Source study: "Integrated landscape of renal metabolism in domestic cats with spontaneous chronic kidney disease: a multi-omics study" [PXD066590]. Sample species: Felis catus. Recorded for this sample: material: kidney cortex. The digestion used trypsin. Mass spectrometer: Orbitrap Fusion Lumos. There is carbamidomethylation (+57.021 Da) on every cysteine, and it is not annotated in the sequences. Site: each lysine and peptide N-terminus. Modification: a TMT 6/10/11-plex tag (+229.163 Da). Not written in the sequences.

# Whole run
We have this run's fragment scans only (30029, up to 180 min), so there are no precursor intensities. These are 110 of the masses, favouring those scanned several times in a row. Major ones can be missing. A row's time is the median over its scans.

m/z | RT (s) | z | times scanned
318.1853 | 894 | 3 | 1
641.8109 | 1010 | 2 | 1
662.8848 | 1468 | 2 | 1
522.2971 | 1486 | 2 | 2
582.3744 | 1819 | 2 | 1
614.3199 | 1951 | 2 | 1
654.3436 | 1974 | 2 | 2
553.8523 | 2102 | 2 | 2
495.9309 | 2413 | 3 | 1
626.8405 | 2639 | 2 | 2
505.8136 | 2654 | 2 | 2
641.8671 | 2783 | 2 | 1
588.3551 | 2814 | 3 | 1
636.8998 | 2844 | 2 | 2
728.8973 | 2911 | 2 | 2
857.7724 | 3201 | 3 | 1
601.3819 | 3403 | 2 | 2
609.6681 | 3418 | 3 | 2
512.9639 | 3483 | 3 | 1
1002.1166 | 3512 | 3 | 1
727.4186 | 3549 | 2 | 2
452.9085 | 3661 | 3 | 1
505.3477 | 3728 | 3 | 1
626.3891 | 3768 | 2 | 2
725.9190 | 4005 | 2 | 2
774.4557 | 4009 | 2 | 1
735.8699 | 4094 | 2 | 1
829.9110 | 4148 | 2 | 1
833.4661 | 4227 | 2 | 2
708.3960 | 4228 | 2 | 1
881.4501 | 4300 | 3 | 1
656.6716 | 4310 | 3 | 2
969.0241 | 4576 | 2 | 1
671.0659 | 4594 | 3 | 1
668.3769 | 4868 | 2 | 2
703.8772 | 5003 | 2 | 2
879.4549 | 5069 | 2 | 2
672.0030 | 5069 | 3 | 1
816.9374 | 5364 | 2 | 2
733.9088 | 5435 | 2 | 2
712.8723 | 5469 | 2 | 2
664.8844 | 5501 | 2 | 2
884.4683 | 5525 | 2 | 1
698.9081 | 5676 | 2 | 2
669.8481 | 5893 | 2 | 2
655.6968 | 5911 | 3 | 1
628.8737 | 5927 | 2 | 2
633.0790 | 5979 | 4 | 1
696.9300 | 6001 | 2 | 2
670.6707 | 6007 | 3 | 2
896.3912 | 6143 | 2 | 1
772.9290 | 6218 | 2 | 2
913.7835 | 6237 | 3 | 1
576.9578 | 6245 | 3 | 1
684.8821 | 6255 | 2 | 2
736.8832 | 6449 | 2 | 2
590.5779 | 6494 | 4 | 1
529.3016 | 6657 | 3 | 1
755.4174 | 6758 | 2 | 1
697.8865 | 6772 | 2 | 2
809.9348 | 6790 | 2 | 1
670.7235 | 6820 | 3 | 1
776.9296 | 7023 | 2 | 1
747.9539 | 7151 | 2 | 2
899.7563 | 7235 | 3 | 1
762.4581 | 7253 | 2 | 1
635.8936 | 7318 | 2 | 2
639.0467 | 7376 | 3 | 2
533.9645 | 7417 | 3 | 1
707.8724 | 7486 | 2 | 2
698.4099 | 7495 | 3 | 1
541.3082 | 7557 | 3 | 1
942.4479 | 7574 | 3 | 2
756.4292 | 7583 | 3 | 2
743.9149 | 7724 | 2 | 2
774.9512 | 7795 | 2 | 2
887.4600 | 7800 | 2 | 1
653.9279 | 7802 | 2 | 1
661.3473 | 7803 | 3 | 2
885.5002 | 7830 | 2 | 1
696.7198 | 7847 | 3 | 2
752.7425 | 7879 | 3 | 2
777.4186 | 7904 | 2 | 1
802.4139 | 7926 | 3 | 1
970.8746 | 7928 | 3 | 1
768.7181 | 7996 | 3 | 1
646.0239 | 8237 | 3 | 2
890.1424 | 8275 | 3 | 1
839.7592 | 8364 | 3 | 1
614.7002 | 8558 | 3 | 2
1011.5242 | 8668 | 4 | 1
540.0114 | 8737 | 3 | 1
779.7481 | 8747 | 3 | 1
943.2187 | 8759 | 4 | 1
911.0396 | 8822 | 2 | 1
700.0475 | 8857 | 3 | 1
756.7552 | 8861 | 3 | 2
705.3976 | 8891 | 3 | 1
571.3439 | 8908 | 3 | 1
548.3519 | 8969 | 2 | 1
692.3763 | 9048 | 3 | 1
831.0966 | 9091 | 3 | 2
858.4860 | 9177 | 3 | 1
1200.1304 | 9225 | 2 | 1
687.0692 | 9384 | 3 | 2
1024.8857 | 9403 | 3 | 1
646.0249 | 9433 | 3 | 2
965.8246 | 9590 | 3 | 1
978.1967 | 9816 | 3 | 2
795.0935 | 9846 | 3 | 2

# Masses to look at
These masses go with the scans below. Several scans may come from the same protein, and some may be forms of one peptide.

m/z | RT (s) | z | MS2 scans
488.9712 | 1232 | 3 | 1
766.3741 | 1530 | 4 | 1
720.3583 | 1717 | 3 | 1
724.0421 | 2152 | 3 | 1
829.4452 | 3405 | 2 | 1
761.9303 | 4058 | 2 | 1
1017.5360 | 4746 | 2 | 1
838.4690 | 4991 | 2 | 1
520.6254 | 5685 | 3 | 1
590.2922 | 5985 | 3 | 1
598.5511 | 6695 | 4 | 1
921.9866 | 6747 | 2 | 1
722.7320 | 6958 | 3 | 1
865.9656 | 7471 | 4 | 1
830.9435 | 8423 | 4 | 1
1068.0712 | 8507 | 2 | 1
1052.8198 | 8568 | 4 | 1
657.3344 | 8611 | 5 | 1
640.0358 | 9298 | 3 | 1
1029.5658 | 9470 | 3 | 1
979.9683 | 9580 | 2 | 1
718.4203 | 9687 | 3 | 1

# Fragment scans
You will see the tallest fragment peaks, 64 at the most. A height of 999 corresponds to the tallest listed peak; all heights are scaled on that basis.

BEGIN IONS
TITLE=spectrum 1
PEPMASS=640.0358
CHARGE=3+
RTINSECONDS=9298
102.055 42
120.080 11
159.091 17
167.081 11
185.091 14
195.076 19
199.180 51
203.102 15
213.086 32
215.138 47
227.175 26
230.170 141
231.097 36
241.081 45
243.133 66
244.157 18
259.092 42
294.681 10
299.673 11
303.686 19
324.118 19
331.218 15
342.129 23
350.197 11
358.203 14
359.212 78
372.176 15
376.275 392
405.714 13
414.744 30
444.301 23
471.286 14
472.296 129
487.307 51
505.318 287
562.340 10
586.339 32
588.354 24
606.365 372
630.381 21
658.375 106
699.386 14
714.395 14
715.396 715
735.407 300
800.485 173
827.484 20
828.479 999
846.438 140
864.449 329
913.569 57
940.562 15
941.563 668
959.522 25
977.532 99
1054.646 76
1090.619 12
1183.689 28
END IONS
Fragment annotation:
376.275 y1
505.318 y2
606.365 y3
303.686 y3++
735.407 y4
864.449 y5
977.532 y6
1090.619 y7
359.212 b1
472.296 b2
658.375 b3
715.396 b4
828.479 b5
941.563 b6
1054.646 b7
1183.689 b8
487.307 y2-H2O
244.157 y2-H2O++
588.354 y3-H2O
294.681 y3-H2O++
846.438 y5-H2O
959.522 y6-H2O
331.218 a1
444.301 a2
630.381 a3
800.485 a5
913.569 a6
199.180 int. LL-CO
203.102 int. ET-CO
213.086 int. ET-H2O
215.138 int. IE-CO
227.175 int. LL
231.097 int. ET
241.081 int. EE-H2O
243.133 int. IE
259.092 int. EE
372.176 int. IEE
102.055 Imm-E
159.091 Imm-W
230.170 intact tag
Best candidate: ELWGLLIEETEK
Estimated confidence: confident
Other possibilities: none found

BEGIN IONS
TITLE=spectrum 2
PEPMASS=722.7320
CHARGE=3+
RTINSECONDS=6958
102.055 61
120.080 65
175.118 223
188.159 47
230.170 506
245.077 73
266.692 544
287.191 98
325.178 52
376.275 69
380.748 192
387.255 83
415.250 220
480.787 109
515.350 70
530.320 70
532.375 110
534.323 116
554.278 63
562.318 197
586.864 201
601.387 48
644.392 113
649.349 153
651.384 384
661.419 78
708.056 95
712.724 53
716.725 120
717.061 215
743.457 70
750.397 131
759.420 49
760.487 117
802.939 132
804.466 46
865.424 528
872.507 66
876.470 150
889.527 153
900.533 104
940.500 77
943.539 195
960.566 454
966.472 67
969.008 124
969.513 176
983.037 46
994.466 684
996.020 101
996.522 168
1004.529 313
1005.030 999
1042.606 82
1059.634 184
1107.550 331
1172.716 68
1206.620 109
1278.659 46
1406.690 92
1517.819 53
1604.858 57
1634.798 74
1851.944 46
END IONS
Fragment annotation:
175.118 y1
532.375 y2
266.692 y2++
661.419 y3
760.487 y4
380.748 y4++
889.527 y5
960.566 y6
480.787 y6++
1059.634 y7
530.320 y7++
1172.716 y8
586.864 y8++
651.384 y9++
759.420 y11++
1604.858 y12
802.939 y12++
876.470 y13++
940.500 y14++
287.191 b1
415.250 b2
562.318 b3
649.349 b4
750.397 b5
865.424 b6
994.466 b7
1107.550 b8
1206.620 b9
1406.690 b11
1634.798 b13
515.350 y2-NH3
644.392 y3-NH3
743.457 y4-NH3
872.507 y5-NH3
943.539 y6-NH3
1042.606 y7-NH3
387.255 a2
534.323 a3
966.472 a7
716.725 precursor-H2O+++
717.061 precursor-NH3+++
245.077 int. DE
102.055 Imm-E
120.080 Imm-F
230.170 intact tag
Best candidate: GQFSTDELVAEVEKR
Estimated confidence: confident
Other possibilities: none found

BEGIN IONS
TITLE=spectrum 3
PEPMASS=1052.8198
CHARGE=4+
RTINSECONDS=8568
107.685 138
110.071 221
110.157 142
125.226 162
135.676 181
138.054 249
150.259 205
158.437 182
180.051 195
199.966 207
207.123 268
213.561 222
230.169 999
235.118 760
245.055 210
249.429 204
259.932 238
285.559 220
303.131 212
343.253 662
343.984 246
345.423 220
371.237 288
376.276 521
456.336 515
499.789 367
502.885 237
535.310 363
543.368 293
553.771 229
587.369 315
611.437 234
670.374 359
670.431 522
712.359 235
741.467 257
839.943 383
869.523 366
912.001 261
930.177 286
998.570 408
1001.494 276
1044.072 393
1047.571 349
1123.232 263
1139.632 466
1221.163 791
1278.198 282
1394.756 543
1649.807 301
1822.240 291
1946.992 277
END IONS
Fragment annotation:
376.276 y1
343.253 b1
456.336 b2
670.431 b4
741.467 b5
869.523 b6
998.570 b7
587.369 y4-CH4SO
110.071 Imm-H
230.169 intact tag
Best candidate: ILVDAQEATSVPHIYAIGDVAEGRPELTPTAIM[+15.9949]AGK
Estimated confidence: tentative
Other possibilities: none found

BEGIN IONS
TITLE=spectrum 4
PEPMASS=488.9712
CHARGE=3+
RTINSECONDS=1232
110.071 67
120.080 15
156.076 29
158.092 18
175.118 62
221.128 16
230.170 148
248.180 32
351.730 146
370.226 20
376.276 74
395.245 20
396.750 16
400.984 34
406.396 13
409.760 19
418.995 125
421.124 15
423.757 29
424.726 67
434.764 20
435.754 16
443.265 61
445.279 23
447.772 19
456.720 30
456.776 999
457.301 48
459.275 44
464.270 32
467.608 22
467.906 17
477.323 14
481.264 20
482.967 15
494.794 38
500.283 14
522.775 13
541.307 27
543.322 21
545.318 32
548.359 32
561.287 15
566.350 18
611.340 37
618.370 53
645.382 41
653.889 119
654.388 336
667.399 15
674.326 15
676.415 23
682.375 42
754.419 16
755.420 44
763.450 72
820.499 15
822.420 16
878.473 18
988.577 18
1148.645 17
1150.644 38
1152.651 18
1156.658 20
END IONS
Fragment annotation:
376.276 y1
477.323 y2
548.359 y3
676.415 y5
763.450 y6
878.473 y7
351.730 b2++
395.245 b3++
423.757 b4++
459.275 b5++
988.577 b6
494.794 b6++
545.318 b7++
482.967 precursor-H2O+++
230.170 intact tag
Best candidate: KDSGAATK
Estimated confidence: confident
Other possibilities: none found

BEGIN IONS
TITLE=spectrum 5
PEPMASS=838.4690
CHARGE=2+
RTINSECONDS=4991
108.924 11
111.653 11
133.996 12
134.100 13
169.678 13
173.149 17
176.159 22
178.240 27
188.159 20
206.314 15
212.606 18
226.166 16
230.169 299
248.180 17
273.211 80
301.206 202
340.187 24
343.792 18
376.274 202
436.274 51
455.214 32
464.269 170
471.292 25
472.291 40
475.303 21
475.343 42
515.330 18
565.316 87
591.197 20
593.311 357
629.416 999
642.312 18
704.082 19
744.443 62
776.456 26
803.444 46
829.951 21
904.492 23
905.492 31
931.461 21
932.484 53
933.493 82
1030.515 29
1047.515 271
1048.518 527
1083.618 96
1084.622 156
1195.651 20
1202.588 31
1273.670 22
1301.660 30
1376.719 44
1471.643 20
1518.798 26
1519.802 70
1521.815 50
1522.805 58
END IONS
Fragment annotation:
376.274 y1
475.343 y2
629.416 y4
744.443 y5
1083.618 y8
301.206 b1
464.269 b2
593.311 b3
803.444 b5
932.484 b6
1047.515 b7
273.211 a1
436.274 a2
565.316 a3
904.492 a6
829.951 precursor-NH3++
340.187 int. EPL
455.214 int. PLED
230.169 intact tag
Best candidate: AYEPLEDPGVK
Estimated confidence: confident
Other possibilities: none found

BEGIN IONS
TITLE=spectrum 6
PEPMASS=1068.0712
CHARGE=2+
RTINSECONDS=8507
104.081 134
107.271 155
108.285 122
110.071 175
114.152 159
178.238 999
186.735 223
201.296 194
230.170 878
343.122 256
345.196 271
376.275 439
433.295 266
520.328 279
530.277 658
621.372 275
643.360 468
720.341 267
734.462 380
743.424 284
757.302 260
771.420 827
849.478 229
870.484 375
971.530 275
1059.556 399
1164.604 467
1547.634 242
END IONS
Fragment annotation:
376.275 y1
433.295 y2
520.328 y3
621.372 y4
734.462 y5
849.478 y6
1164.604 y8
345.196 b1
530.277 b3
643.360 b4
771.420 b5
870.484 b6
971.530 b7
743.424 a5
1059.556 precursor-NH3++
230.170 intact tag
Best candidate: DGQLQVTWEDLTSGK
Estimated confidence: confident
Other possibilities: none found

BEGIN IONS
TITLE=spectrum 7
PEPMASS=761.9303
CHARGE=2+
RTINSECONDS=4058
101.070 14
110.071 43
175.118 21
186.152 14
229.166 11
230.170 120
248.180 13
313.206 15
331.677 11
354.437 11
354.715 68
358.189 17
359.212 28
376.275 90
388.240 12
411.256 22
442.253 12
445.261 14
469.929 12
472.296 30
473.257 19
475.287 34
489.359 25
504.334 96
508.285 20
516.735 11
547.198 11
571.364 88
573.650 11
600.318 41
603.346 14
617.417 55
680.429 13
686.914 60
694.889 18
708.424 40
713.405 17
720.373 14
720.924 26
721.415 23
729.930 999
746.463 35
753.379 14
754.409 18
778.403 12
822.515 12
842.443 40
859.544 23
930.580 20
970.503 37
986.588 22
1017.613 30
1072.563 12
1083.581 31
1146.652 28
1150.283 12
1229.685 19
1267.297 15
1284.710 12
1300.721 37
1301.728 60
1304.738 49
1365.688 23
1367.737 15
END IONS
Fragment annotation:
376.275 y1
489.359 y2
617.417 y3
746.463 y4
859.544 y5
930.580 y6
1017.613 y7
1146.652 y8
600.318 b4-CH4SO
713.405 b5-CH4SO
842.443 b6-CH4SO
970.503 b7-CH4SO
1083.581 b8-CH4SO
729.930 precursor-CH4SO++
101.070 Imm-Q
230.170 intact tag
Best candidate: M[+15.9949]ESALEQLK
Estimated confidence: fairly confident
Other possibilities: none found

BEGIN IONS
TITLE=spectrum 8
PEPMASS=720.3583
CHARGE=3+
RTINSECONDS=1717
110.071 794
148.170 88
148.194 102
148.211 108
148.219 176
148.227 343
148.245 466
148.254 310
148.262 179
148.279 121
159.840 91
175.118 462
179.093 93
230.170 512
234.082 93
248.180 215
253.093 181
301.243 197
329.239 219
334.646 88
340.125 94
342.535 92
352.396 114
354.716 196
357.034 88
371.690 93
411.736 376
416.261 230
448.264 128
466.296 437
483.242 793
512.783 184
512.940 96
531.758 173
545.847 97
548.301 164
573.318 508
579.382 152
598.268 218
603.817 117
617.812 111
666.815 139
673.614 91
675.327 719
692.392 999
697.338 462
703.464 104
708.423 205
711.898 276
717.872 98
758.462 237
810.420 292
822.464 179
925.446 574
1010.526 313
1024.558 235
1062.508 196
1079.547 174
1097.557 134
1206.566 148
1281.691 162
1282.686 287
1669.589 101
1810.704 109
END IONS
Fragment annotation:
175.118 y1
483.242 y4
598.268 y5
697.338 y6
810.420 y7
925.446 y8
1062.508 y9
531.758 y9++
1206.566 y11
329.239 b1
466.296 b2
579.382 b3
708.423 b4
354.716 b4++
822.464 b5
411.736 b5++
1010.526 b7
1097.557 b8
617.812 b9++
675.327 b10++
1079.547 b8-H2O
666.815 b10-NH3++
301.243 a1
253.093 int. HD
340.125 int. SHD
110.071 Imm-H
230.170 intact tag
Best candidate: VHLENMGSHDIVDGNHR
Estimated confidence: confident
Other possibilities: none found

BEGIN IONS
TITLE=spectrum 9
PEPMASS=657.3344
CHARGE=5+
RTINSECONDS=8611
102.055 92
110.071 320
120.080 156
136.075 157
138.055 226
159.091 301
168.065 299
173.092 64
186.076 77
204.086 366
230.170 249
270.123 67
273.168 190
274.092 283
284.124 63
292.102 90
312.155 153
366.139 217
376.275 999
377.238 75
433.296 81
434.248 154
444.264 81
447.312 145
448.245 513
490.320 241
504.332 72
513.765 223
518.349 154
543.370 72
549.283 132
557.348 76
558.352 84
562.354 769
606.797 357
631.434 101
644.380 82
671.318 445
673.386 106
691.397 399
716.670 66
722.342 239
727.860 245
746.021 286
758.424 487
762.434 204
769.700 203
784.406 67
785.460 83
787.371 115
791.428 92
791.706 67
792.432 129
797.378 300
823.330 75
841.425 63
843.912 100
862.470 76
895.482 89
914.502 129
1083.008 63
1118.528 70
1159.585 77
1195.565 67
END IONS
Fragment annotation:
376.275 y1
562.354 y2
691.397 y3
762.434 y4
444.264 b2
644.380 b4
758.424 b5
895.482 b6
448.245 b6++
513.765 b7++
549.283 b8++
606.797 b9++
671.318 b10++
727.860 b11++
784.406 b12++
841.425 b13++
1083.008 b18++
722.342 b18+++
1118.528 b19++
746.021 b19+++
769.700 b20+++
273.168 y2-NH3++
673.386 y3-H2O
1195.565 b9-NH3
173.092 int. AT
102.055 Imm-E
110.071 Imm-H
159.091 Imm-W
230.170 intact tag
Best candidate: VDTVNHMADELINSGHSDAATIAEWK
Estimated confidence: confident
Other possibilities: none found

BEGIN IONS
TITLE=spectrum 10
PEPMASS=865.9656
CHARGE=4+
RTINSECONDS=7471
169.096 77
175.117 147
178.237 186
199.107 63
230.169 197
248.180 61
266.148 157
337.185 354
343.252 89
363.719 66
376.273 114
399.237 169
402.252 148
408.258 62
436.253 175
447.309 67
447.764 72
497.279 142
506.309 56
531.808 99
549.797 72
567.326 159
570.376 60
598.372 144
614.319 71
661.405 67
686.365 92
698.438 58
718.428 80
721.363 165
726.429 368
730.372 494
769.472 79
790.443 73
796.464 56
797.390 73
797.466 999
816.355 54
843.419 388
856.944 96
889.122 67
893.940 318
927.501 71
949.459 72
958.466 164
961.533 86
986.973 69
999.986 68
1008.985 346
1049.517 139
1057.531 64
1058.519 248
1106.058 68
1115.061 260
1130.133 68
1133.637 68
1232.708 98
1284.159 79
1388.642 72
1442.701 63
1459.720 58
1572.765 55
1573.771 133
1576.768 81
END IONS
Fragment annotation:
175.117 y1
497.279 y5
730.372 y14++
843.419 y16++
893.940 y17++
958.466 y18++
1008.985 y19++
1058.519 y20++
1115.061 y21++
1284.159 y25++
402.252 b2
598.372 b4
726.429 b5
797.466 b6
1133.637 b10
1232.708 b11
1442.701 y14-NH3
721.363 y14-H2O++
949.459 y18-H2O++
999.986 y19-H2O++
1049.517 y20-H2O++
1106.058 y21-H2O++
570.376 a4
698.438 a5
769.472 a6
169.096 int. AP
199.107 int. TP
266.148 int. APP
337.185 int. APPA
436.253 int. PPAAV
230.169 intact tag
Best candidate: TAPVQAPPAAVIVTETPEPAMTSGVYRPPGAR
Estimated confidence: fairly confident
Other possibilities: none found

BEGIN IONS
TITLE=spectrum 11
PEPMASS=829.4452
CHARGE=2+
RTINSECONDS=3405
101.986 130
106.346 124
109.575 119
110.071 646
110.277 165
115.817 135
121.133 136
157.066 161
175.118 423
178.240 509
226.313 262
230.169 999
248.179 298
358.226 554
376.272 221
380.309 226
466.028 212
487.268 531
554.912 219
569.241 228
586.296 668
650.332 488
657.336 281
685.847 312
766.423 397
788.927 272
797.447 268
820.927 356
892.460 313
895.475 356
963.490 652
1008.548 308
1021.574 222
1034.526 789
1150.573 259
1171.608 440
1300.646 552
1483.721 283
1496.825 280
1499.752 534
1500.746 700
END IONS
Fragment annotation:
175.118 y1
766.423 y8
895.475 y9
1008.548 y10
1300.646 y12
358.226 b1
487.268 b2
650.332 b3
892.460 b5
963.490 b6
1034.526 b7
1171.608 b8
586.296 b8++
657.336 b10++
685.847 b11++
820.927 precursor-NH3++
110.071 Imm-H
230.169 intact tag
Best candidate: QEYLEAAHAAGIR
Estimated confidence: confident
Other possibilities: none found

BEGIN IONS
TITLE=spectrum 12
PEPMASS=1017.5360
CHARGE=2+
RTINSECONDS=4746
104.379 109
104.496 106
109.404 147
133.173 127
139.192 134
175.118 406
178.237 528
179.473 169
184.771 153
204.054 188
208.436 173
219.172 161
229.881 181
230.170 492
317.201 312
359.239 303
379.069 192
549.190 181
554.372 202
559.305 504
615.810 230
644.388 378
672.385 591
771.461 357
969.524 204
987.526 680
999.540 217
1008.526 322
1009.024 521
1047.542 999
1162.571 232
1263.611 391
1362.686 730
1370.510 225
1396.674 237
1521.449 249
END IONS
Fragment annotation:
175.118 y1
359.239 y3
1047.542 y10
1162.571 y11
1263.611 y12
1362.686 y13
317.201 b1
559.305 b3
672.385 b4
771.461 b5
987.526 b7
969.524 b7-H2O
644.388 a4
1008.526 precursor-H2O++
1009.024 precursor-NH3++
230.170 intact tag
Best candidate: SQNIVTDSSSLNAEAIR
Estimated confidence: confident
Other possibilities: none found

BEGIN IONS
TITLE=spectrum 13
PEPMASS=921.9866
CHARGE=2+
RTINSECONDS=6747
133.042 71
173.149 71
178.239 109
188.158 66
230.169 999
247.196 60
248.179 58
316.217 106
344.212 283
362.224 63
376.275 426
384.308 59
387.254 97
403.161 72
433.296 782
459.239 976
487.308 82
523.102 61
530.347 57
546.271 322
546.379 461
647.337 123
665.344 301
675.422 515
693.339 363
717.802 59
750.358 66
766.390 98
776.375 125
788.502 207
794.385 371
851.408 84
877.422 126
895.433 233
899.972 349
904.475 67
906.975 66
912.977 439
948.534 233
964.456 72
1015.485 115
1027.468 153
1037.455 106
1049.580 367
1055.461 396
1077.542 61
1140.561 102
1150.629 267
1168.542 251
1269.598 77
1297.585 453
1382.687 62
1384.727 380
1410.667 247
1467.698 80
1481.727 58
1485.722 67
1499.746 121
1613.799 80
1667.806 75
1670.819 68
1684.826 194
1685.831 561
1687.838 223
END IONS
Fragment annotation:
376.275 y1
433.296 y2
546.379 y3
675.422 y4
788.502 y5
948.534 y6
1049.580 y7
1150.629 y8
1384.727 y10
1499.746 y11
344.212 b1
459.239 b2
546.271 b3
693.339 b4
794.385 b5
895.433 b6
1055.461 b7
1168.542 b8
1297.585 b9
1410.667 b10
1467.698 b11
776.375 b5-H2O
877.422 b6-H2O
1037.455 b7-H2O
316.217 a1
665.344 a4
766.390 a5
1027.468 a7
1269.598 a9
912.977 precursor-H2O++
403.161 int. CIE
133.042 Imm-C(cam)
230.169 intact tag
Best candidate: NDSFTTCIELGK
Estimated confidence: confident
Other possibilities: none found

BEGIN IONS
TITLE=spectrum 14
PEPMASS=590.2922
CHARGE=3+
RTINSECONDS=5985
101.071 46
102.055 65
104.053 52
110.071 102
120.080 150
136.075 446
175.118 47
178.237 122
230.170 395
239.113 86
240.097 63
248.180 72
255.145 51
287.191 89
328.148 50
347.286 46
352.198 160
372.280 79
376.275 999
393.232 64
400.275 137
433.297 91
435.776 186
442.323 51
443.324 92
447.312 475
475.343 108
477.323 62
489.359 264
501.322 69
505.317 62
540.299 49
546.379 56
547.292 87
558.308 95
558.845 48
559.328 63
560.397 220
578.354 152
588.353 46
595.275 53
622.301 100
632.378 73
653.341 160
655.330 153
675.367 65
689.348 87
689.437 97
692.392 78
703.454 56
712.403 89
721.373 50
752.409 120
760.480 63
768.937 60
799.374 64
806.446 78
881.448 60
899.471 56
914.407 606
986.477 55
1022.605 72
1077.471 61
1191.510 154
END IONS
Fragment annotation:
376.275 y1
447.312 y2
578.354 y3
692.392 y4
393.232 b1
540.299 b2
655.330 b3
799.374 b5
914.407 b6
1077.471 b7
1191.510 b8
675.367 y4-NH3
104.053 Imm-M
120.080 Imm-F
136.075 Imm-Y
230.170 intact tag
Best candidate: YFDSGDYNMAK
Estimated confidence: confident
Other possibilities: none found

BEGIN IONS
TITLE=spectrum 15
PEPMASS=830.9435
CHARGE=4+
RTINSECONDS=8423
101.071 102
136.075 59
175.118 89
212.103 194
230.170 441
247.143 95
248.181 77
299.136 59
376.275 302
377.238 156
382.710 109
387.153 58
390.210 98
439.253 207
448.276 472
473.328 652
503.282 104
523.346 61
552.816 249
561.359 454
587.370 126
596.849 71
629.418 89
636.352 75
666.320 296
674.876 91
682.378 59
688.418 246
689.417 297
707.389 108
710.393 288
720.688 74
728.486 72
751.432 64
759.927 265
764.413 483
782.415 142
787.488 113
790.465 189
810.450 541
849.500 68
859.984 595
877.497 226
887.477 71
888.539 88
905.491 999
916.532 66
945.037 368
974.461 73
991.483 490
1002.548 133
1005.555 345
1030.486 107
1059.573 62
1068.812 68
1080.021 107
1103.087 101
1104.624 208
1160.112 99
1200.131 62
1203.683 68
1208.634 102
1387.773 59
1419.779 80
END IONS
Fragment annotation:
175.118 y1
390.210 y3
666.320 y5
991.483 y8
674.876 y9++
1419.779 y10
710.393 y10++
759.927 y11++
810.450 y12++
859.984 y13++
916.532 y14++
945.037 y15++
1059.573 y17++
1103.087 y18++
1160.112 y19++
1208.634 y20++
377.238 b1
448.276 b2
561.359 b3
689.417 b4
790.465 b5
905.491 b6
1002.548 b7
974.461 y8-NH3
1200.131 y20-NH3++
887.477 b6-H2O
877.497 a6
212.103 int. PN
299.136 int. PNS
629.418 int. TVAK
101.071 Imm-Q
230.170 intact tag
Best candidate: FAIQTDPNSNDGLVTVAKPIDFETNR
Estimated confidence: confident
Other possibilities: none found

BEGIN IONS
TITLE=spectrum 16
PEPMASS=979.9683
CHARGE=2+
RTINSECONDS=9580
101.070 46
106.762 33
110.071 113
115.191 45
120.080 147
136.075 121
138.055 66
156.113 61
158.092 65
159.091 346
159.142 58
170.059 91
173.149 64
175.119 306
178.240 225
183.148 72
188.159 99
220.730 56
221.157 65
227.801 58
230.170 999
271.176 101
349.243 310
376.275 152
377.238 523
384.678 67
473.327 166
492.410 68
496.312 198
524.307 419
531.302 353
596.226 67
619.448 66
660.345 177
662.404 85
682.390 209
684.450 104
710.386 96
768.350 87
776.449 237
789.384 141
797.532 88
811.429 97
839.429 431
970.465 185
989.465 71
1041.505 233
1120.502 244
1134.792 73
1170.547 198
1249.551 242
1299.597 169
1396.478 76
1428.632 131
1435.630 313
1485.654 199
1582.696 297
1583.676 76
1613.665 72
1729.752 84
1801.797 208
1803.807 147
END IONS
Fragment annotation:
175.119 y1
531.302 y4
660.345 y5
789.384 y6
989.465 y8
1120.502 y9
1249.551 y10
1435.630 y11
1582.696 y12
377.238 b1
524.307 b2
710.386 b3
839.429 b4
970.465 b5
1041.505 b6
1170.547 b7
1299.597 b8
1428.632 b9
1485.654 b10
158.092 y1-NH3
271.176 y2-NH3
349.243 a1
496.312 a2
682.390 a3
811.429 a4
120.080 Imm-F
159.091 Imm-W
230.170 intact tag
Best candidate: FFWEMAEEEGWIR
Estimated confidence: confident
Other possibilities: none found

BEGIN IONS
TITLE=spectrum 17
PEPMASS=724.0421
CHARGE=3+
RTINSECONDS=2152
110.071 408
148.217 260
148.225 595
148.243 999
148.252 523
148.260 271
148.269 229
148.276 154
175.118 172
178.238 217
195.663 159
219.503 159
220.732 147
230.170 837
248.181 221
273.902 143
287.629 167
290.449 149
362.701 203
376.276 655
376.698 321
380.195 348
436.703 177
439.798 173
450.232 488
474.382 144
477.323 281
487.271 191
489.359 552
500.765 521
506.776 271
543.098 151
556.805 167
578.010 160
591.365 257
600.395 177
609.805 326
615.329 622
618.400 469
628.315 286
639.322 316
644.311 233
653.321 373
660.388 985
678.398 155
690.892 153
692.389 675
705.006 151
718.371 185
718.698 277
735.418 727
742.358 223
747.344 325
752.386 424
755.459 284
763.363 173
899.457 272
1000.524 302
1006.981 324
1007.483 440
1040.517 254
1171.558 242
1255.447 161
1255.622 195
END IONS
Fragment annotation:
376.276 y1
489.359 y2
618.400 y3
755.459 y4
487.271 b2
615.329 b3
752.386 b4
376.698 b4++
899.457 b5
450.232 b5++
506.776 b6++
1255.622 b8
628.315 b8++
600.395 y3-H2O
718.371 precursor-NH3+++
380.195 int. HEL
110.071 Imm-H
230.170 intact tag
Best candidate: EQQHFLQDCHELK
Estimated confidence: confident
Other possibilities: none found

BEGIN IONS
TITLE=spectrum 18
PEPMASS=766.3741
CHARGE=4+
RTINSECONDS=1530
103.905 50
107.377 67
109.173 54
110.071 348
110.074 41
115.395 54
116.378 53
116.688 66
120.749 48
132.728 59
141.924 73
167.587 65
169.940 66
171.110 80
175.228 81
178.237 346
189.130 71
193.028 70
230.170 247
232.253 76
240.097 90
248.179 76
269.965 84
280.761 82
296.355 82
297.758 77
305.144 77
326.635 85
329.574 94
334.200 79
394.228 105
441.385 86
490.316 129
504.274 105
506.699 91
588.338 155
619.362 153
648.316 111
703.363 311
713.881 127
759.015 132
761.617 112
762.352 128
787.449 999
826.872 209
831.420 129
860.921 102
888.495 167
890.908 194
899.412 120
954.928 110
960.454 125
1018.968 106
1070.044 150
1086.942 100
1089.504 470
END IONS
Fragment annotation:
490.316 y2
619.362 y3
787.449 y5
394.228 y5++
888.495 y6
588.338 b3
703.363 b4
831.420 b5
960.454 b6
1089.504 b7
762.352 b11++
826.872 b12++
890.908 b13++
954.928 b14++
1018.968 b15++
759.015 b17+++
504.274 y7-H2O++
860.921 y13-H2O++
761.617 precursor-H2O++++
110.071 Imm-H
230.170 intact tag
Best candidate: MQVDQEEPHAEEQQQHTPAENK picked at isotope +1
Estimated confidence: confident
Other possibilities: none found

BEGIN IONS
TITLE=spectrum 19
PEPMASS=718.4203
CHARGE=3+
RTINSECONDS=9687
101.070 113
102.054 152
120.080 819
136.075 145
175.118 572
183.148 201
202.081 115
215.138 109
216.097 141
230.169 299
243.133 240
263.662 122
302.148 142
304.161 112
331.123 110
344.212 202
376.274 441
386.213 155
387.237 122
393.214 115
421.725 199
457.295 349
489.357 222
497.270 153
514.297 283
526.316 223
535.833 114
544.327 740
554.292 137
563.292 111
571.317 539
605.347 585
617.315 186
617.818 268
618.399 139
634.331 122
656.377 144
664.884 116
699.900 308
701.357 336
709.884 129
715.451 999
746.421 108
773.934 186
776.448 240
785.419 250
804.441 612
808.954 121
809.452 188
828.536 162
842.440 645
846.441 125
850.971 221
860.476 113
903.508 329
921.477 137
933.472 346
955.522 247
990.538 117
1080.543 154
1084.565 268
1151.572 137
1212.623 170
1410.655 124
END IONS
Fragment annotation:
376.274 y1
489.357 y2
618.399 y3
715.451 y4
828.536 y5
656.377 b4
785.419 b5
842.440 b6
955.522 b7
1084.565 b8
1212.623 b9
101.070 Imm-Q
102.054 Imm-E
230.169 intact tag
Best candidate: DTPLEGLEQLLPELK
Estimated confidence: confident
Other possibilities: none found

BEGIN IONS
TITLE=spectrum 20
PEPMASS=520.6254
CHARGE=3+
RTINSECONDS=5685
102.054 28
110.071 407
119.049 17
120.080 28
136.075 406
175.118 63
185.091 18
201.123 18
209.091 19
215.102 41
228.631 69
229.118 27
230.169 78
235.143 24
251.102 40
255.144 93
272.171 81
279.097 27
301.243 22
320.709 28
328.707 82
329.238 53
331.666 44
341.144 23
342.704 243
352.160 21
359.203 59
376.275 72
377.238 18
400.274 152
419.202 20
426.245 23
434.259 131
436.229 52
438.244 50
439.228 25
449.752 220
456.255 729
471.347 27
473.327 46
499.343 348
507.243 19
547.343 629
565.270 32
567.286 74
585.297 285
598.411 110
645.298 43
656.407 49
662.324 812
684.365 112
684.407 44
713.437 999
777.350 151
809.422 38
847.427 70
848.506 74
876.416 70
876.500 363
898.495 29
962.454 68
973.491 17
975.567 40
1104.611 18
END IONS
Fragment annotation:
175.118 y1
272.171 y2
359.203 y3
456.255 y4
228.631 y4++
585.297 y5
684.365 y6
847.427 y7
962.454 y8
329.238 b1
400.274 b2
499.343 b3
598.411 b4
713.437 b5
876.500 b6
975.567 b7
1104.611 b8
255.144 y2-NH3
438.244 y4-H2O
439.228 y4-NH3
567.286 y5-H2O
301.243 a1
471.347 a3
848.506 a6
185.091 int. PS
201.123 int. VE-CO
215.102 int. VD
229.118 int. VE
251.102 int. DY-CO
279.097 int. DY
102.054 Imm-E
136.075 Imm-Y
230.169 intact tag
Best candidate: VAVVDYVEPSPR
Estimated confidence: confident
Other possibilities: none found

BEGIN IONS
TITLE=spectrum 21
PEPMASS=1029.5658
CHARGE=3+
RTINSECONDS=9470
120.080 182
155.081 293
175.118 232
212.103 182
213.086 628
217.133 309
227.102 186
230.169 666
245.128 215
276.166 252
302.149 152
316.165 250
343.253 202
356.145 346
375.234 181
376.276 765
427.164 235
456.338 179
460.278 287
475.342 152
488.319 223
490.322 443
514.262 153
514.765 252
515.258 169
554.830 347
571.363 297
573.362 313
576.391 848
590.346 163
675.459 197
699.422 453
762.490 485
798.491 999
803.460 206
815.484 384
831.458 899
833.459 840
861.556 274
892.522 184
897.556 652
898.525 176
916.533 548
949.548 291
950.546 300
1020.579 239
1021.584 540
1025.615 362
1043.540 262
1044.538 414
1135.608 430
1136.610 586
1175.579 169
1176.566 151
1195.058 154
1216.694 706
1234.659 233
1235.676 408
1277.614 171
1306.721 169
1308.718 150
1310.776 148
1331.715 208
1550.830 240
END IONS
Fragment annotation:
376.276 y1
475.342 y2
576.391 y3
675.459 y4
762.490 y5
861.556 y6
1216.694 y9
1331.715 y10
343.253 b1
456.338 b2
571.363 b3
699.422 b4
798.491 b5
897.556 b6
1025.615 b7
1310.776 b10
356.145 int. PEE
230.169 intact tag
Best candidate: LIDQVVQTALSETQDPEEVSVTVK
Estimated confidence: confident
Other possibilities: none found

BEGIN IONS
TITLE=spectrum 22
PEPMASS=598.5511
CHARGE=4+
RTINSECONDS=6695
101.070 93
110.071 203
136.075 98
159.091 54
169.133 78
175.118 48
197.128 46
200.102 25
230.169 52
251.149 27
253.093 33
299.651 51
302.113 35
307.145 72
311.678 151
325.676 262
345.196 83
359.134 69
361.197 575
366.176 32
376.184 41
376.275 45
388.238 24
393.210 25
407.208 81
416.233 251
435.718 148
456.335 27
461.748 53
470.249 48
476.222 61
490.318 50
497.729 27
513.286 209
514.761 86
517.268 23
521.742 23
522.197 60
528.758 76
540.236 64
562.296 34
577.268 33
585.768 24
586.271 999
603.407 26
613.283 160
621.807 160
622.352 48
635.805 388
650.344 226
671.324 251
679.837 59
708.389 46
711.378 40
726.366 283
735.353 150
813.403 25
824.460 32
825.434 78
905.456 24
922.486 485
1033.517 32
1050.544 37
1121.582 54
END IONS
Fragment annotation:
175.118 y1
361.197 y2
476.222 y3
613.283 y4
307.145 y4++
726.366 y5
825.434 y6
922.486 y7
461.748 y7++
1050.544 y8
1121.582 y9
345.196 b1
416.233 b2
513.286 b3
650.344 b4
325.676 b4++
813.403 b5
407.208 b5++
435.718 b6++
528.758 b7++
586.271 b8++
635.805 b9++
671.324 b10++
735.353 b11++
905.456 y7-NH3
1033.517 y8-NH3
517.268 y8-NH3++
577.268 b8-H2O++
388.238 a2
622.352 a4
169.133 int. PV-CO
197.128 int. PV
200.102 int. AQ
251.149 int. LH
253.093 int. HD
302.113 int. WD
359.134 int. GWD
366.176 int. LHD
522.197 int. YGWD
562.296 int. PVLHD
101.070 Imm-Q
110.071 Imm-H
136.075 Imm-Y
159.091 Imm-W
230.169 intact tag
Best candidate: DAPHYGWDVAQPVLHDWR
Estimated confidence: confident
Other possibilities: none found

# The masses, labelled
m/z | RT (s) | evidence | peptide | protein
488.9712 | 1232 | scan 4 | KDSGAATK | LMF2
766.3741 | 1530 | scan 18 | MQVDQEEPHAEEQQQHTPAENK picked at isotope +1 | HSPA4
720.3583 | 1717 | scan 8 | VHLENMGSHDIVDGNHR | SPTBN1
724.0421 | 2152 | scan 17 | EQQHFLQDCHELK | a variant or close relative of SPTBN1
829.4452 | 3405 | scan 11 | QEYLEAAHAAGIR | UPP1
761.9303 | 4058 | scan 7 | M[+15.9949]ESALEQLK | TALDO1
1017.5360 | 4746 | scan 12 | SQNIVTDSSSLNAEAIR | SPTBN1
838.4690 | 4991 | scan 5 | AYEPLEDPGVK | TALDO1
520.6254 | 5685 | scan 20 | VAVVDYVEPSPR | TXNRD2
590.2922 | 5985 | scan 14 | YFDSGDYNMAK | GOLPH3L
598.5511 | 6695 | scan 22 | DAPHYGWDVAQPVLHDWR | TXNRD2
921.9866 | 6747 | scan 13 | NDSFTTCIELGK | SPTBN1
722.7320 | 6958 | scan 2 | GQFSTDELVAEVEKR | CLTC
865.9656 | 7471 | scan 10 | TAPVQAPPAAVIVTETPEPAMTSGVYRPPGAR | CDV3
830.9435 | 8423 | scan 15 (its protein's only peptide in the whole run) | FAIQTDPNSNDGLVTVAKPIDFETNR | CDH2 (rests on one peptide)
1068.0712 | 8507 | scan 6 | DGQLQVTWEDLTSGK | TXNRD2
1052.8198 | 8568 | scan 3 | ILVDAQEATSVPHIYAIGDVAEGRPELTPTAIM[+15.9949]AGK (uncertain) | TXNRD2, if the peptide is right
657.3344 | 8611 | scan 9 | VDTVNHMADELINSGHSDAATIAEWK | SPTBN1
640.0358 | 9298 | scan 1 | ELWGLLIEETEK | SPTBN1
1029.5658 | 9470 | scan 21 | LIDQVVQTALSETQDPEEVSVTVK | CLTC
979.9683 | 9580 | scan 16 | FFWEMAEEEGWIR | SPTBN1
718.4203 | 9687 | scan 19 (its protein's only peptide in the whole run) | DTPLEGLEQLLPELK | TMEM143 (rests on one peptide)

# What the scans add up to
- Scans 1, 8, 9, 12, 13, 16 and 17: 7 peptides of Spectrin beta chain (SPTBN1, A0ABI7VRP5) or of its close relatives.
- Scans 2 and 21: 2 peptides of Clathrin heavy chain (CLTC, A0ABI7Z5T9). These scans cover residues 838-852 and 970-993 of its 1682 residues.
- Scans 5 and 7: 2 peptides of Transaldolase (TALDO1, A0ABI7W701). These scans cover residues 11-19 and 232-242 of its 364 residues.
- Scans 6, 20 and 22: 3 peptides of thioredoxin-disulfide reductase (NADPH) (TXNRD2, A0ABI7ZHH9). These scans cover residues 41-52, 85-102 and 265-279 of its 498 residues. Scan 3 may belong here too.